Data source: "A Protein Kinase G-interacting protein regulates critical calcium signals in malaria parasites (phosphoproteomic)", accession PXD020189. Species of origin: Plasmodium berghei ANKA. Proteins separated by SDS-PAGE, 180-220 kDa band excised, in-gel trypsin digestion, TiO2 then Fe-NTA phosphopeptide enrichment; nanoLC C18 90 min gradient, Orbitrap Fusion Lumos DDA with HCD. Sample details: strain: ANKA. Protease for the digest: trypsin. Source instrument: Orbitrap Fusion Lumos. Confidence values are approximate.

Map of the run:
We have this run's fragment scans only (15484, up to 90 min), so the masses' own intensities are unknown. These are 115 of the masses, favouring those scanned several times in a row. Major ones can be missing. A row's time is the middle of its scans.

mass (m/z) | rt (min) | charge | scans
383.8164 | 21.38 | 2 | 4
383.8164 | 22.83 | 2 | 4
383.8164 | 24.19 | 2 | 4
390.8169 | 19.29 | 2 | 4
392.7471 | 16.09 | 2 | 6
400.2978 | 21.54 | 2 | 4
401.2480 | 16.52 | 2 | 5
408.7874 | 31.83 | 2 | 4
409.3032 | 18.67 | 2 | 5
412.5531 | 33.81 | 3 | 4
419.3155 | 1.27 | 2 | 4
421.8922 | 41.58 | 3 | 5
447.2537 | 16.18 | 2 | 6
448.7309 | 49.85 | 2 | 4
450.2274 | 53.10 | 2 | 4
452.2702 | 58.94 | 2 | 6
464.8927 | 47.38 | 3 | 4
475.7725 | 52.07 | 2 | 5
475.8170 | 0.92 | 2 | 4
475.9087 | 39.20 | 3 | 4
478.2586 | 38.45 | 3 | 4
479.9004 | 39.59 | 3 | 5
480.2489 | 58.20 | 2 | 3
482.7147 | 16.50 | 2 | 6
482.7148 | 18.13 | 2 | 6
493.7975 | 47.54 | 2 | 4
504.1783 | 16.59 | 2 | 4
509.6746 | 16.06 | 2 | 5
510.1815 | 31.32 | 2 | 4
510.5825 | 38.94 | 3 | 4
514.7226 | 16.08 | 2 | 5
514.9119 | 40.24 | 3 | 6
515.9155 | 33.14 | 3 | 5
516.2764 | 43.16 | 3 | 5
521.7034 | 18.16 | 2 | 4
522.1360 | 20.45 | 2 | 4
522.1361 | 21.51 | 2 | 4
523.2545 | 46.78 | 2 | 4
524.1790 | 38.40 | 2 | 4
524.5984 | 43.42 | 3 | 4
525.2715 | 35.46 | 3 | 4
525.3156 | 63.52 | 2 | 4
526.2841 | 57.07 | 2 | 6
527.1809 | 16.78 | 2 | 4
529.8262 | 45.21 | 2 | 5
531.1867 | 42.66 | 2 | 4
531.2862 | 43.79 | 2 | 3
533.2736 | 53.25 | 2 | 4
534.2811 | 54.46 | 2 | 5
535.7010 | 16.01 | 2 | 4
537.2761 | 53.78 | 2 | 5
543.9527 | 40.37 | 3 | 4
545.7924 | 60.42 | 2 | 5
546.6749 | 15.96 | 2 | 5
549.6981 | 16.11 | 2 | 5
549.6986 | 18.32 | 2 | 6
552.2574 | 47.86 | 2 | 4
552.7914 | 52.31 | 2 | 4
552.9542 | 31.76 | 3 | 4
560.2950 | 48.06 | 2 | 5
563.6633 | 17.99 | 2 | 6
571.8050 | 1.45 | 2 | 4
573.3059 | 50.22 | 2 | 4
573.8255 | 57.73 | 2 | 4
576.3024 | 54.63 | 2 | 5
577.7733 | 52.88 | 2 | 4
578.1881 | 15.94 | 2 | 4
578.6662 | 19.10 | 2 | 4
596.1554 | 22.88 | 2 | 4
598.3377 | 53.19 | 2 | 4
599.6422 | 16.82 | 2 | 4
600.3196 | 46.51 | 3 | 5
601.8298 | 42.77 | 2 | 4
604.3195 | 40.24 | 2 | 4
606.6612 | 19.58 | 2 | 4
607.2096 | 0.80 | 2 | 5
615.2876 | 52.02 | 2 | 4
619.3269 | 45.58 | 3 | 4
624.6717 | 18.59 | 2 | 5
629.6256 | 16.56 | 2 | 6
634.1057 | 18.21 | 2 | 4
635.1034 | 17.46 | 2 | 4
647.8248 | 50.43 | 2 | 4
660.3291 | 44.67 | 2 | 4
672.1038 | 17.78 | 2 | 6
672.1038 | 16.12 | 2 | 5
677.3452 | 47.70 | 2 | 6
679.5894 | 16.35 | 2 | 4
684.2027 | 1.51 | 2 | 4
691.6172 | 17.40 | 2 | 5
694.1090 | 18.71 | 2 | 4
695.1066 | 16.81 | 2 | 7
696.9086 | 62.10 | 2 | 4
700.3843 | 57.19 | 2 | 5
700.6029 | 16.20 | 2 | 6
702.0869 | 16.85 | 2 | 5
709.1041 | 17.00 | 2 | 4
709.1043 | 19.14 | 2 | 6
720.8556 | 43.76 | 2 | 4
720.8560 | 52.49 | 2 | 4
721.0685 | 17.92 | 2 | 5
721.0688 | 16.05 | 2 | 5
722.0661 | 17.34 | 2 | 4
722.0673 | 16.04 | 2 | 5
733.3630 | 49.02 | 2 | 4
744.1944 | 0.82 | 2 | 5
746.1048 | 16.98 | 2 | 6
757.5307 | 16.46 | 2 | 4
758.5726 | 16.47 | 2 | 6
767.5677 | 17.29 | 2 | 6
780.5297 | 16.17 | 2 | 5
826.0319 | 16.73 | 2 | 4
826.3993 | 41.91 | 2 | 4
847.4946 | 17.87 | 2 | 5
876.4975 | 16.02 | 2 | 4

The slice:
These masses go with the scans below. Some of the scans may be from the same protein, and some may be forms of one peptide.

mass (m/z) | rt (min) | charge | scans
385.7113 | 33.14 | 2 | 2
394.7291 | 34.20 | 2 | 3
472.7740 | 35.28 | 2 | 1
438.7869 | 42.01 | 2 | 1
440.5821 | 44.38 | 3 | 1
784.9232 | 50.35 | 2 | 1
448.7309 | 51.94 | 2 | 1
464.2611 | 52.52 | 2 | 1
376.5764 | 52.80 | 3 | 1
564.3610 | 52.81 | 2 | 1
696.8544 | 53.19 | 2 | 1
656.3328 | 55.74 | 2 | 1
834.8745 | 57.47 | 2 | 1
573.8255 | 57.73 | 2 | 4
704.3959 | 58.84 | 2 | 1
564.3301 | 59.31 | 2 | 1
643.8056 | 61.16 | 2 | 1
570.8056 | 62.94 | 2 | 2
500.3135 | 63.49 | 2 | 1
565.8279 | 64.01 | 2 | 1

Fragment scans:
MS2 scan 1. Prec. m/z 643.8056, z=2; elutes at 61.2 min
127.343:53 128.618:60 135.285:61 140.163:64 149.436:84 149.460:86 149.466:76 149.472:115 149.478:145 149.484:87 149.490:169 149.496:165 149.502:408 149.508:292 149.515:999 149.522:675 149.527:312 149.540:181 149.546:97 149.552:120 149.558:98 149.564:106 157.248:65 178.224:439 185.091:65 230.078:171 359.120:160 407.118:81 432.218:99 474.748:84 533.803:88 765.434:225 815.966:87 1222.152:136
Peptide call: NDEYPIFFNK (probable, 90%)
Fragment assignments: 230.078 = b2 | 359.120 = b3 | 765.434 = y6

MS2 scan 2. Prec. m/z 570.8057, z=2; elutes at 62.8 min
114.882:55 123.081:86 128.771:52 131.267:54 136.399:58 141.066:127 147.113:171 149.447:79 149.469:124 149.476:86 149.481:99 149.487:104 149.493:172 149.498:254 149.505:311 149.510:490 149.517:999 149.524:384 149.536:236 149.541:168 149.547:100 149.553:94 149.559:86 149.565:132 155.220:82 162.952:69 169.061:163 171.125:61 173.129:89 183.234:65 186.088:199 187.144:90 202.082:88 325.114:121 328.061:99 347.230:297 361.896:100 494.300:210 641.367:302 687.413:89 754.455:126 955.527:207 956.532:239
Peptide call: ANSNIFFSLK (secure, 99%)
Fragment assignments: 147.113 = y1 | 169.061 = b2-NH3 | 186.088 = b2 | 347.230 = y3 | 494.300 = y4 | 641.367 = y5 | 754.455 = y6 | 955.527 = y8 | 956.532 = y8 M+1

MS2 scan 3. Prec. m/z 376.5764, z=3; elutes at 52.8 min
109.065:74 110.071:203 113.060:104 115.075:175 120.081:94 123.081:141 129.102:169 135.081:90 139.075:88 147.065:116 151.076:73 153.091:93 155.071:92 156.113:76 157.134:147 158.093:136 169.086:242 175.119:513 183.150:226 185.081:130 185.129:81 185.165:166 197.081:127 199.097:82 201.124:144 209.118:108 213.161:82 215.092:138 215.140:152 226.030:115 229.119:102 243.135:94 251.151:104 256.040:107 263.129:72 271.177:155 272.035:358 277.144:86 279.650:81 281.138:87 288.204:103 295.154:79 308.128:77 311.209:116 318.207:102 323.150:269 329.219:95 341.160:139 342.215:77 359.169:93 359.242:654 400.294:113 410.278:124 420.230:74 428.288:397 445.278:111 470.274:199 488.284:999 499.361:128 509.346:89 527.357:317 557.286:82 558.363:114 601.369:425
Peptide call: KSIVVLEALR (secure, 99%)
Fragment assignments: 157.134 = AL-CO internal | 158.093 = y1-NH3 | 175.119 = y1 | 185.129 = AL internal | 185.165 = IV-CO internal | 201.124 = SI internal | 213.161 = IV internal | 215.140 = LE-CO internal | 243.135 = LE internal | 271.177 = y2-NH3 | 288.204 = y2 | 311.209 = b3-H2O | 329.219 = b3 | 342.215 = y3-NH3 | 359.242 = y3 | 400.294 = a4 | 410.278 = b4-H2O | 428.288 = b4 | 470.274 = y4-H2O | 488.284 = y4 | 499.361 = a5 | 509.346 = b5-H2O | 527.357 = b5 | 601.369 = y5

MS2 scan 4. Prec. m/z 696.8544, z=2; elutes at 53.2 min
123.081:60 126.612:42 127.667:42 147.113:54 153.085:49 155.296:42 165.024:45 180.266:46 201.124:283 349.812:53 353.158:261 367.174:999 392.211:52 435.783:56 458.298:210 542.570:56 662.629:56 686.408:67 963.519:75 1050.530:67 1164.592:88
Peptide call: DINSNYIDPTIK (secure, 99%)
Fragment assignments: 147.113 = y1 | 201.124 = a2 | 458.298 = y4 | 686.408 = y6 | 963.519 = y8 | 1164.592 = y10

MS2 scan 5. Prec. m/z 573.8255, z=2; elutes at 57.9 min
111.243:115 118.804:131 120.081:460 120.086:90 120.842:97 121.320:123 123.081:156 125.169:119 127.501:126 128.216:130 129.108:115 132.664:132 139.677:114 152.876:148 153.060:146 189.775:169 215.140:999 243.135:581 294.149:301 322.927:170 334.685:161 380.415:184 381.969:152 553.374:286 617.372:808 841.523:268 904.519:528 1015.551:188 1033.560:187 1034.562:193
Peptide call: IESSLPLLM(ox)K (probable, 90%)
Fragment assignments: 215.140 = a2 | 243.135 = b2 | 294.149 = y2 | 553.374 = y5-CH4SO | 617.372 = y5 | 904.519 = y8 | 1015.551 = y9-H2O | 1033.560 = y9 | 1034.562 = y9 M+1

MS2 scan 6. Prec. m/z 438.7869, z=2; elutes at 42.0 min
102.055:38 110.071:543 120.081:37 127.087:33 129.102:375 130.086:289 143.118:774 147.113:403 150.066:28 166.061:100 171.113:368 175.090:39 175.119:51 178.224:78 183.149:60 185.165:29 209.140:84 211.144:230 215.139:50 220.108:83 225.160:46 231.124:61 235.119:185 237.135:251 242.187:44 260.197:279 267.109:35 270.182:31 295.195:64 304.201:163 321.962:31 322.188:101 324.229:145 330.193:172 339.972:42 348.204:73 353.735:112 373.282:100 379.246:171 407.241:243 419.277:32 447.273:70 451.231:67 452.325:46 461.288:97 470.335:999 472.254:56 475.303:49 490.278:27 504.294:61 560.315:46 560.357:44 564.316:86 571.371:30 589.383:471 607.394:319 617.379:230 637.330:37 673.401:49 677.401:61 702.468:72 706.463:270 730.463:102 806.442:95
Peptide call: GLVHPLLK (secure, 99%)
Fragment assignments: 110.071 = immonium H | 129.102 = y1-H2O | 130.086 = y1-NH3 | 143.118 = a2 | 147.113 = y1 | 171.113 = b2 | 183.149 = PL-CO internal | 209.140 = VH-CO internal | 211.144 = PL internal | 235.119 = HP internal | 237.135 = VH internal | 242.187 = a3 | 260.197 = y2 | 270.182 = b3 | 304.201 = y5++ | 324.229 = PLL internal | 348.204 = HPL internal | 353.735 = y6++ | 373.282 = y3 | 379.246 = a4 | 407.241 = b4 | 447.273 = LVHP internal | 452.325 = y4-H2O | 461.288 = HPLL internal | 470.335 = y4 | 504.294 = b5 | 589.383 = a6 | 607.394 = y5 | 617.379 = b6 | 702.468 = a7 | 706.463 = y6 | 730.463 = b7

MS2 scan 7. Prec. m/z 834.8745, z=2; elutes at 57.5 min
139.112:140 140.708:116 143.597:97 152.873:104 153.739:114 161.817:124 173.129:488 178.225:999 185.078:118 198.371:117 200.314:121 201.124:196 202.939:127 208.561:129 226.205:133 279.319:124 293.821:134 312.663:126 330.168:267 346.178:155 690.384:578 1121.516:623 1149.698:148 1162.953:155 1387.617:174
Peptide call: TVEAM(ox)GSDGDPLDAFK (probable, 90%)
Fragment assignments: 173.129 = a2 | 201.124 = b2 | 330.168 = b3 | 690.384 = y6 | 1121.516 = y11

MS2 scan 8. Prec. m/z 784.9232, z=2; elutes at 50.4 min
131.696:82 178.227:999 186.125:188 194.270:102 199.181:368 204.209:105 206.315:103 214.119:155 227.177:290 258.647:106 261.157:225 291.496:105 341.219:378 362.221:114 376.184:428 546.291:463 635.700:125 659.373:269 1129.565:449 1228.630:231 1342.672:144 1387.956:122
Peptide call: LLNVNNNQIGIDNK (secure, 99%)
Fragment assignments: 186.125 = NV-CO internal | 199.181 = a2 | 214.119 = NV internal | 227.177 = b2 | 261.157 = y2 | 341.219 = b3 | 376.184 = y3 | 546.291 = y5 | 659.373 = y6 | 1129.565 = y10 | 1228.630 = y11 | 1342.672 = y12

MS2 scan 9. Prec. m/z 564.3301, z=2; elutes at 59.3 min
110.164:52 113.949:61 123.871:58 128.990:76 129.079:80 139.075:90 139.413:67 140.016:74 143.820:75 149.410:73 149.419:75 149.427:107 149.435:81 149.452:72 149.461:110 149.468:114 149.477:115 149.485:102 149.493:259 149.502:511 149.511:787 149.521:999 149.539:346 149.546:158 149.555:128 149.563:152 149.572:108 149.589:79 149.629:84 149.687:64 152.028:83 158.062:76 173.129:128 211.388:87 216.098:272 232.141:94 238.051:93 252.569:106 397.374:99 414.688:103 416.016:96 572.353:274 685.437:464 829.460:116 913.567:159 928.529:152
Peptide call: TNNIINIIGR (probable, 90%)
Fragment assignments: 216.098 = b2 | 232.141 = y2 | 572.353 = y5 | 685.437 = y6

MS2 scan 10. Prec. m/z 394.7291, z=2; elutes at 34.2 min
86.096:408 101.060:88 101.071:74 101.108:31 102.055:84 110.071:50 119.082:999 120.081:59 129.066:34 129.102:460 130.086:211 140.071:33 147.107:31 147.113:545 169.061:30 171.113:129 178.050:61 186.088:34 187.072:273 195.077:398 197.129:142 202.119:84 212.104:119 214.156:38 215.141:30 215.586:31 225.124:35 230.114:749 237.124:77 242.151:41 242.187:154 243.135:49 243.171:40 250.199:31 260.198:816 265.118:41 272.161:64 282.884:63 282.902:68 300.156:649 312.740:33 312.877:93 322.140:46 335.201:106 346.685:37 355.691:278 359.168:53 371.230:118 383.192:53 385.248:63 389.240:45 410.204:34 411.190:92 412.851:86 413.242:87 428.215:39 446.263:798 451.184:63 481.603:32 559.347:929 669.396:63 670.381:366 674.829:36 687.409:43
Peptide call: TQIGELK (secure, 99%)
Fragment assignments: 86.096 = immonium L/I | 101.071 = immonium Q | 101.108 = immonium K | 102.055 = immonium E | 129.102 = y1-H2O | 130.086 = y1-NH3 | 147.113 = y1 | 169.061 = GE-H2O internal | 171.113 = IG internal | 187.072 = GE internal | 202.119 = a2 | 212.104 = b2-H2O | 214.156 = QI-CO internal | 215.141 = EL-CO internal | 225.124 = EL-H2O internal | 230.114 = b2 | 242.151 = QI internal | 242.187 = y2-H2O | 243.135 = EL internal | 243.171 = y2-NH3 | 260.198 = y2 | 300.156 = IGE internal | 335.201 = y6-H2O++ | 371.230 = y3-H2O | 383.192 = b4-NH3 | 389.240 = y3 | 413.242 = IGEL internal | 428.215 = QIGE internal | 446.263 = y4 | 559.347 = y5 | 669.396 = y6-H2O | 670.381 = y6-NH3 | 687.409 = y6

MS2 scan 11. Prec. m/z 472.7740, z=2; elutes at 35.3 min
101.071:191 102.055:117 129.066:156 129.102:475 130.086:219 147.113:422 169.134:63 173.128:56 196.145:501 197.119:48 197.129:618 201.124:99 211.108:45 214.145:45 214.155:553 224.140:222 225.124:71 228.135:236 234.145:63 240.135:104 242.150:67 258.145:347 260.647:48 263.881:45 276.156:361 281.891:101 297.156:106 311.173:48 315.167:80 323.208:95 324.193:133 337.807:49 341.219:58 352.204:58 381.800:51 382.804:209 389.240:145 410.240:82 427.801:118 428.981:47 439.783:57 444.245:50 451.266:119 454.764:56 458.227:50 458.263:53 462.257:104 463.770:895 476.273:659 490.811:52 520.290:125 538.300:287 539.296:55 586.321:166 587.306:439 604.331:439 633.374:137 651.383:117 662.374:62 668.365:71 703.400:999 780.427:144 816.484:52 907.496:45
Peptide call: QIVQSIEK (secure, 99%)
Fragment assignments: 101.071 = a1 | 102.055 = immonium E | 129.102 = y1-H2O | 130.086 = y1-NH3 | 147.113 = y1 | 173.128 = SI-CO internal | 201.124 = SI internal | 214.155 = a2 | 224.140 = b2-H2O | 225.124 = b2-NH3 | 228.135 = VQ internal | 242.150 = b2 | 258.145 = y2-H2O | 276.156 = y2 | 297.156 = VQS-H2O internal | 315.167 = VQS internal | 323.208 = b3-H2O | 324.193 = b3-NH3 | 341.219 = b3 | 352.204 = y6++ | 389.240 = y3 | 451.266 = b4-H2O | 458.227 = QSIE internal | 458.263 = y4-H2O | 463.770 = prec-H2O++ | 476.273 = y4 | 538.300 = b5-H2O | 586.321 = y5-H2O | 587.306 = y5-NH3 | 604.331 = y5 | 651.383 = b6-H2O | 703.400 = y6 | 780.427 = b7-H2O | 816.484 = y7

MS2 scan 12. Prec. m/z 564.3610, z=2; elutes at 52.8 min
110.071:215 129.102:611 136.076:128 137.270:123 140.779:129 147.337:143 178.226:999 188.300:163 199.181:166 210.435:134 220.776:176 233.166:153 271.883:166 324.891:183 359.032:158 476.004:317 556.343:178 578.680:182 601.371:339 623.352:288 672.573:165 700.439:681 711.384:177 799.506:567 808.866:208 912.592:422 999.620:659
Peptide call: KSIVVLEALR (secure, 99%)
Fragment assignments: 601.371 = y5 | 700.439 = y6 | 799.506 = y7 | 912.592 = y8 | 999.620 = y9

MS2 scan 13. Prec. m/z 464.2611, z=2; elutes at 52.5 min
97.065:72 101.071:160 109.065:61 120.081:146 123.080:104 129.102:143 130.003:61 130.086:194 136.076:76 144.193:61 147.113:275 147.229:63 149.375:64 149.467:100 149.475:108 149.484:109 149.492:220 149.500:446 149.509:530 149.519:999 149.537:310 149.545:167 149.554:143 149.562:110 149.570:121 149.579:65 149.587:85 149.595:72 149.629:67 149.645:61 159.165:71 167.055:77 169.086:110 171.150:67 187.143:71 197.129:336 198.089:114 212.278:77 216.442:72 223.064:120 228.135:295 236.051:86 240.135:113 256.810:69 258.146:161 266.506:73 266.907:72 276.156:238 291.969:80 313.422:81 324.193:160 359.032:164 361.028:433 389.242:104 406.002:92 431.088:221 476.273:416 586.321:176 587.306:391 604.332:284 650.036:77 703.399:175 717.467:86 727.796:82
Compared with scan 11, this peptide measures about 17.03 Da lighter. Recurring here: scan 11's y1, y2, y3, y4, y5 and y6. Shifted by that mass: scan 11's b3 to 324.193.
Peptide call: (pyro)-QIVQSIEK (secure, 99%)
Fragment assignments: 101.071 = immonium Q | 129.102 = y1-H2O | 130.086 = y1-NH3 | 147.113 = y1 | 197.129 = a2 | 258.146 = y2-H2O | 276.156 = y2 | 324.193 = b3 | 389.242 = y3 | 476.273 = y4 | 586.321 = y5-H2O | 587.306 = y5-NH3 | 604.332 = y5 | 703.399 = y6

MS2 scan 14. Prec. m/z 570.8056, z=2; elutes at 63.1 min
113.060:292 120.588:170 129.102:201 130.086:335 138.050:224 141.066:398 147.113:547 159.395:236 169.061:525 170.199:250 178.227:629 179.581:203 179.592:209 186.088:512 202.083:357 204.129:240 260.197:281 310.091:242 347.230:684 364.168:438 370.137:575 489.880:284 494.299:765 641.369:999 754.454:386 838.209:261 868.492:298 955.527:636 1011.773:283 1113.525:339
The same precursor as scan 2 and at about the same time. Shared peaks include scan 2's b2, y1, y3, y4, y5, y6 and y8.
Peptide call: ANSNIFFSLK (secure, 99%)
Fragment assignments: 129.102 = y1-H2O | 130.086 = y1-NH3 | 147.113 = y1 | 169.061 = b2-NH3 | 186.088 = b2 | 202.083 = NS internal | 260.197 = y2 | 347.230 = y3 | 370.137 = b4-NH3 | 494.299 = y4 | 641.369 = y5 | 754.454 = y6 | 868.492 = y7 | 955.527 = y8

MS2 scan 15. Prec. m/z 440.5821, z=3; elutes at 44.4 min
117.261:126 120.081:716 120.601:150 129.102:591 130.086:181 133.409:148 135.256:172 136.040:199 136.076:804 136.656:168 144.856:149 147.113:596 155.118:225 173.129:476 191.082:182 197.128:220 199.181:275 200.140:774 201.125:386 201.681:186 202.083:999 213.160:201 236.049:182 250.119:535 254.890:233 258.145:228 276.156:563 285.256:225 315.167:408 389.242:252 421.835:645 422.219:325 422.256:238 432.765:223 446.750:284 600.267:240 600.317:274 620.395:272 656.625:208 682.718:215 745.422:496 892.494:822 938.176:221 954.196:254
Peptide call: LSNIFNNKIEK (secure, 99%)
Fragment assignments: 120.081 = immonium F | 129.102 = y1-H2O | 130.086 = y1-NH3 | 147.113 = y1 | 173.129 = a2 | 201.125 = b2 | 258.145 = y2-H2O | 276.156 = y2 | 315.167 = b3 | 389.242 = y3 | 446.750 = y7++ | 745.422 = y6 | 892.494 = y7

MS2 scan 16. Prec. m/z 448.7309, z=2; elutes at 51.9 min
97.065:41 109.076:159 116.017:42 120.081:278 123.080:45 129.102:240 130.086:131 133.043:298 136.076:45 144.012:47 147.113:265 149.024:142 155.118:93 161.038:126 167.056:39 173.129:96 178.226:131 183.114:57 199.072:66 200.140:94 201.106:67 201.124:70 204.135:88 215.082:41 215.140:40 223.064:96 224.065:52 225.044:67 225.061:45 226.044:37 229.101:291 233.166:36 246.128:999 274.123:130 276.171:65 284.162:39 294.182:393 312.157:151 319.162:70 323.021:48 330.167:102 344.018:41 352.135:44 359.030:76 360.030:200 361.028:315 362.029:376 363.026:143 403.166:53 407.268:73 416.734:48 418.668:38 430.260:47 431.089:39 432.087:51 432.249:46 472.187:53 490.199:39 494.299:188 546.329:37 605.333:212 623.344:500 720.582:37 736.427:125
Peptide call: C(cam)IESIFK (secure, 99%)
Fragment assignments: 120.081 = immonium F | 129.102 = y1-H2O | 130.086 = y1-NH3 | 133.043 = a1 | 147.113 = y1 | 173.129 = SI-CO internal | 183.114 = SI-H2O internal | 201.124 = SI internal | 246.128 = a2 | 274.123 = b2 | 276.171 = y2-H2O | 294.182 = y2 | 312.157 = IES-H2O internal | 330.167 = IES internal | 403.166 = b3 | 407.268 = y3 | 472.187 = b4-H2O | 490.199 = b4 | 494.299 = y4 | 605.333 = y5-H2O | 623.344 = y5 | 736.427 = y6

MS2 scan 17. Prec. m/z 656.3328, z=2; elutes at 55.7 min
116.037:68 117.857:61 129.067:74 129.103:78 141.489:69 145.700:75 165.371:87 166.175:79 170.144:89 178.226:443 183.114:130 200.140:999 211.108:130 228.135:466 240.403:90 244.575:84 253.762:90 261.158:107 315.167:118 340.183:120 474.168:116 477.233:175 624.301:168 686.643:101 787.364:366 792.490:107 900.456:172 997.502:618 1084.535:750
Peptide call: NISPLYFSENK (secure, 99%)
Fragment assignments: 129.103 = y1-H2O | 200.140 = a2 | 211.108 = b2-NH3 | 228.135 = b2 | 261.158 = y2 | 315.167 = b3 | 477.233 = y4 | 624.301 = y5 | 787.364 = y6 | 900.456 = y7 | 997.502 = y8 | 1084.535 = y9

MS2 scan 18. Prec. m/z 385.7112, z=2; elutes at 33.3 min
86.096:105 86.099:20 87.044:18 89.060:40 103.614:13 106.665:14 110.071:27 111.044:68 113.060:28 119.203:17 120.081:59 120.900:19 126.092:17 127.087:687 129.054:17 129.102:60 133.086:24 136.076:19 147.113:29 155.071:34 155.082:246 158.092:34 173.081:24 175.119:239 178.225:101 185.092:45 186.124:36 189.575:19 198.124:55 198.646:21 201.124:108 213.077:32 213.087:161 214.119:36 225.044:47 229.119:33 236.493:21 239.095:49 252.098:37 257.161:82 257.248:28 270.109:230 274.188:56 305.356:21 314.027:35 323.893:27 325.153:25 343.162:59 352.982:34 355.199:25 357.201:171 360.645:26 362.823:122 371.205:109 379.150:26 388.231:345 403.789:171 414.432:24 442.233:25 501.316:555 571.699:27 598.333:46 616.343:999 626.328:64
Peptide call: GPDINVR (secure, 99%)
Fragment assignments: 86.096 = immonium L/I | 127.087 = a2 | 155.082 = b2 | 158.092 = y1-NH3 | 175.119 = y1 | 185.092 = PD-CO internal | 186.124 = NV-CO internal | 201.124 = DI-CO internal | 213.087 = PD internal | 214.119 = NV internal | 229.119 = DI internal | 252.098 = b3-H2O | 257.161 = y2-NH3 | 270.109 = b3 | 274.188 = y2 | 343.162 = DIN internal | 357.201 = y6++ | 371.205 = y3-NH3 | 388.231 = y3 | 442.233 = DINV internal | 501.316 = y4 | 598.333 = y5-H2O | 616.343 = y5

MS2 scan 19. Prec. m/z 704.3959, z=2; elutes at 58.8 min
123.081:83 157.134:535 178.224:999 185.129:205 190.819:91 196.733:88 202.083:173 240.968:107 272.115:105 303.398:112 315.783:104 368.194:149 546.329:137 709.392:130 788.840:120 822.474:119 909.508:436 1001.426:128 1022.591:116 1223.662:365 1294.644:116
Peptide call: AISNLSLYTANIK (secure, 99%)
Fragment assignments: 157.134 = a2 | 185.129 = b2 | 202.083 = SN internal | 368.194 = b4-H2O | 546.329 = y5 | 709.392 = y6 | 822.474 = y7 | 909.508 = y8 | 1022.591 = y9 | 1223.662 = y11

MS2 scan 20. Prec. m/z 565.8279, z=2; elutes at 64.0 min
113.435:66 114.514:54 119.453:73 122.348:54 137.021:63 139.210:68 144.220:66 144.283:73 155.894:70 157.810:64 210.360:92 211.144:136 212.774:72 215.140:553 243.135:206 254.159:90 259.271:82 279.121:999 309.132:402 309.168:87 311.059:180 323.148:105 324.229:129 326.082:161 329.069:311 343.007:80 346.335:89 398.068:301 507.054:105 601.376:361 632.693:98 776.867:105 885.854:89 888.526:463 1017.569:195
Against scan 5, the neutral mass is about 16.00 Da lighter. The peaks in common include that scan's b2. Moved by the same mass: scan 5's y5 to 601.376, y8 to 888.526, y9 to 1017.569.
Peptide call: IESSLPLLMK (probable, 90%)
Fragment assignments: 215.140 = a2 | 243.135 = b2 | 324.229 = LPL internal | 601.376 = y5 | 888.526 = y8 | 1017.569 = y9

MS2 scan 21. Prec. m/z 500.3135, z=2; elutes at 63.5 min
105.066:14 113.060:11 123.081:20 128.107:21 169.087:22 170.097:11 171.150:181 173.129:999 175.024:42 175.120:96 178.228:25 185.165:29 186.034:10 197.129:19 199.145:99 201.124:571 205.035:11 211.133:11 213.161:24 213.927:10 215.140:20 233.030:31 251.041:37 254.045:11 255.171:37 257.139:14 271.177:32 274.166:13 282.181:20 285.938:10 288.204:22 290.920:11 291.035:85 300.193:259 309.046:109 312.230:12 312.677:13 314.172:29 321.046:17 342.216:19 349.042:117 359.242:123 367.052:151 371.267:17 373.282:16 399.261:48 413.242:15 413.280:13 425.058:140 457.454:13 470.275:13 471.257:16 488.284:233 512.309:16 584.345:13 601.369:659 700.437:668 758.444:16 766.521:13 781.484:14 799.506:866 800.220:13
Against scan 3, the neutral mass is about 128.09 Da lighter. The peaks in common include that scan's y1, y2, y3, y4 and y5. Moved by the same mass: scan 3's b3 to 201.124 (b2 here), b4 to 300.193 (b3 here), b5 to 399.261 (b4 here).
Peptide call: SIVVLEALR (secure, 99%)
Fragment assignments: 171.150 = VV-CO internal | 173.129 = a2 | 175.120 = y1 | 185.165 = IV-CO internal | 199.145 = VV internal | 201.124 = b2 | 213.161 = IV internal | 271.177 = y2-NH3 | 282.181 = b3-H2O | 288.204 = y2 | 300.193 = b3 | 312.230 = IVV internal | 314.172 = LEA internal | 342.216 = y3-NH3 | 359.242 = y3 | 371.267 = a4 | 399.261 = b4 | 413.242 = VLEA internal | 470.275 = y4-H2O | 471.257 = y4-NH3 | 488.284 = y4 | 584.345 = y5-NH3 | 601.369 = y5 | 700.437 = y6 | 799.506 = y7

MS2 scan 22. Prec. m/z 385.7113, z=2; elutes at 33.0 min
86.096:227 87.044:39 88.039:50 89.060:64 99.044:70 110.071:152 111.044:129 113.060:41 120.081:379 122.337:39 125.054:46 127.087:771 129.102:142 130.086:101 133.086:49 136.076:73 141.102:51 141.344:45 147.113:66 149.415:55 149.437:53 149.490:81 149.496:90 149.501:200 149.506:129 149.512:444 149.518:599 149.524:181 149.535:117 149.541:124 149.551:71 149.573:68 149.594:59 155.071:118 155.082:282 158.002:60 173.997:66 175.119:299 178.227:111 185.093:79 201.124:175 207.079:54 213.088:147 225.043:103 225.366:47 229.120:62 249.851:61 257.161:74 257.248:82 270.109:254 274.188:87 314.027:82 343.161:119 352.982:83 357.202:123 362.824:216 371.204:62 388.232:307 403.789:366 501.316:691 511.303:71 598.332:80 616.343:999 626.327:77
Same precursor as scan 18 and at about the same time. Recurring here: scan 18's b2, b3, y1, y2, y3, y4, y5 and y6++.
Peptide call: GPDINVR (secure, 99%)
Fragment assignments: 86.096 = immonium L/I | 88.039 = immonium D | 127.087 = a2 | 155.082 = b2 | 175.119 = y1 | 185.093 = PD-CO internal | 201.124 = DI-CO internal | 213.088 = PD internal | 229.120 = DI internal | 257.161 = y2-NH3 | 270.109 = b3 | 274.188 = y2 | 343.161 = DIN internal | 357.202 = y6++ | 371.204 = y3-NH3 | 388.232 = y3 | 501.316 = y4 | 598.332 = y5-H2O | 616.343 = y5

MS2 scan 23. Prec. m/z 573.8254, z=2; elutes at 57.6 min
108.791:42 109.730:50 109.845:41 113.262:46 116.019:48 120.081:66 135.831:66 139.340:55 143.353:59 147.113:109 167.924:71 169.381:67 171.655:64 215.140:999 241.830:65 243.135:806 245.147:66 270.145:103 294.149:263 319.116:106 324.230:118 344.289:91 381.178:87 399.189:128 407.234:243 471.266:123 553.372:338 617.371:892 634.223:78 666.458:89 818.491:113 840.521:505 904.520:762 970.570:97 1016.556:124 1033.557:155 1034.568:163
Same precursor as scan 5 and at about the same time. The peaks in common include scan 5's b2, y2, y5, y8 and y9.
Peptide call: IESSLPLLM(ox)K (secure, 99%)
Fragment assignments: 147.113 = y1 | 215.140 = a2 | 243.135 = b2 | 294.149 = y2 | 324.230 = LPL internal | 399.189 = b4-H2O | 407.234 = y3 | 471.266 = PLLM(ox) internal | 553.372 = y5-CH4SO | 617.371 = y5 | 666.458 = y6-CH4SO | 840.521 = y8-CH4SO | 904.520 = y8 | 1033.557 = y9 | 1034.568 = y9 M+1

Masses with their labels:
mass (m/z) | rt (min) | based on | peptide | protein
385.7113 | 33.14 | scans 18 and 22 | GPDINVR | Glideosome-associated connector (A0A509APX7)
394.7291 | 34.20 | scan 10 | TQIGELK | Glideosome-associated connector (A0A509APX7)
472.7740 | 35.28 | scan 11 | QIVQSIEK | Glideosome-associated connector (A0A509APX7)
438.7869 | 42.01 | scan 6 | GLVHPLLK | Glideosome-associated connector (A0A509APX7)
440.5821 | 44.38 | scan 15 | LSNIFNNKIEK | Uncharacterized protein (A0A509ANY9)
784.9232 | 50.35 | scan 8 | LLNVNNNQIGIDNK | Uncharacterized protein (A0A509ANY9)
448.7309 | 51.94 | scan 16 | C(cam)IESIFK | Glideosome-associated connector (A0A509APX7)
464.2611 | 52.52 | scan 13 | (pyro)-QIVQSIEK | Glideosome-associated connector (A0A509APX7)
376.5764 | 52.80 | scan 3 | KSIVVLEALR | Glideosome-associated connector (A0A509APX7)
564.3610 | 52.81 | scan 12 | KSIVVLEALR | Glideosome-associated connector (A0A509APX7)
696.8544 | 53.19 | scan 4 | DINSNYIDPTIK | Uncharacterized protein (A0A509ANY9)
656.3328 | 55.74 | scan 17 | NISPLYFSENK | Uncharacterized protein (A0A509ANY9)
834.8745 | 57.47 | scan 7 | TVEAM(ox)GSDGDPLDAFK | Glideosome-associated connector (A0A509APX7)
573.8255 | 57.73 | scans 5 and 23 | IESSLPLLM(ox)K | Glideosome-associated connector (A0A509APX7)
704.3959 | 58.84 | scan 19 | AISNLSLYTANIK | Glideosome-associated connector (A0A509APX7)
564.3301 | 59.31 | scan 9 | TNNIINIIGR | Uncharacterized protein (A0A509ANY9)
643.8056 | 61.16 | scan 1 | NDEYPIFFNK | Uncharacterized protein (A0A509ANY9)
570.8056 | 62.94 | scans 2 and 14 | ANSNIFFSLK | Glideosome-associated connector (A0A509APX7)
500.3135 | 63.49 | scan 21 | SIVVLEALR | Glideosome-associated connector (A0A509APX7)
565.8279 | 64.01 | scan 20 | IESSLPLLMK | Glideosome-associated connector (A0A509APX7)

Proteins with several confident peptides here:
- Scans 1, 4, 8, 9, 15 and 17: 6 peptides of Uncharacterized protein (PBANKA_1341700, A0A509ANY9). These scans cover residues 160-169, 704-715, 812-833, 836-849 and 1212-1221 of its 2004 residues.
- Scans 2, 3, 5, 6, 7, 10, 11, 12, 13, 14, 16, 18, 19, 20, 21, 22 and 23: 11 peptides of Glideosome-associated connector (PBANKA_1137800, A0A509APX7). These scans cover residues 1927-1933, 1971-1987, 2047-2066, 2192-2201, 2264-2273, 2428-2451 and 2538-2545 of its 2605 residues.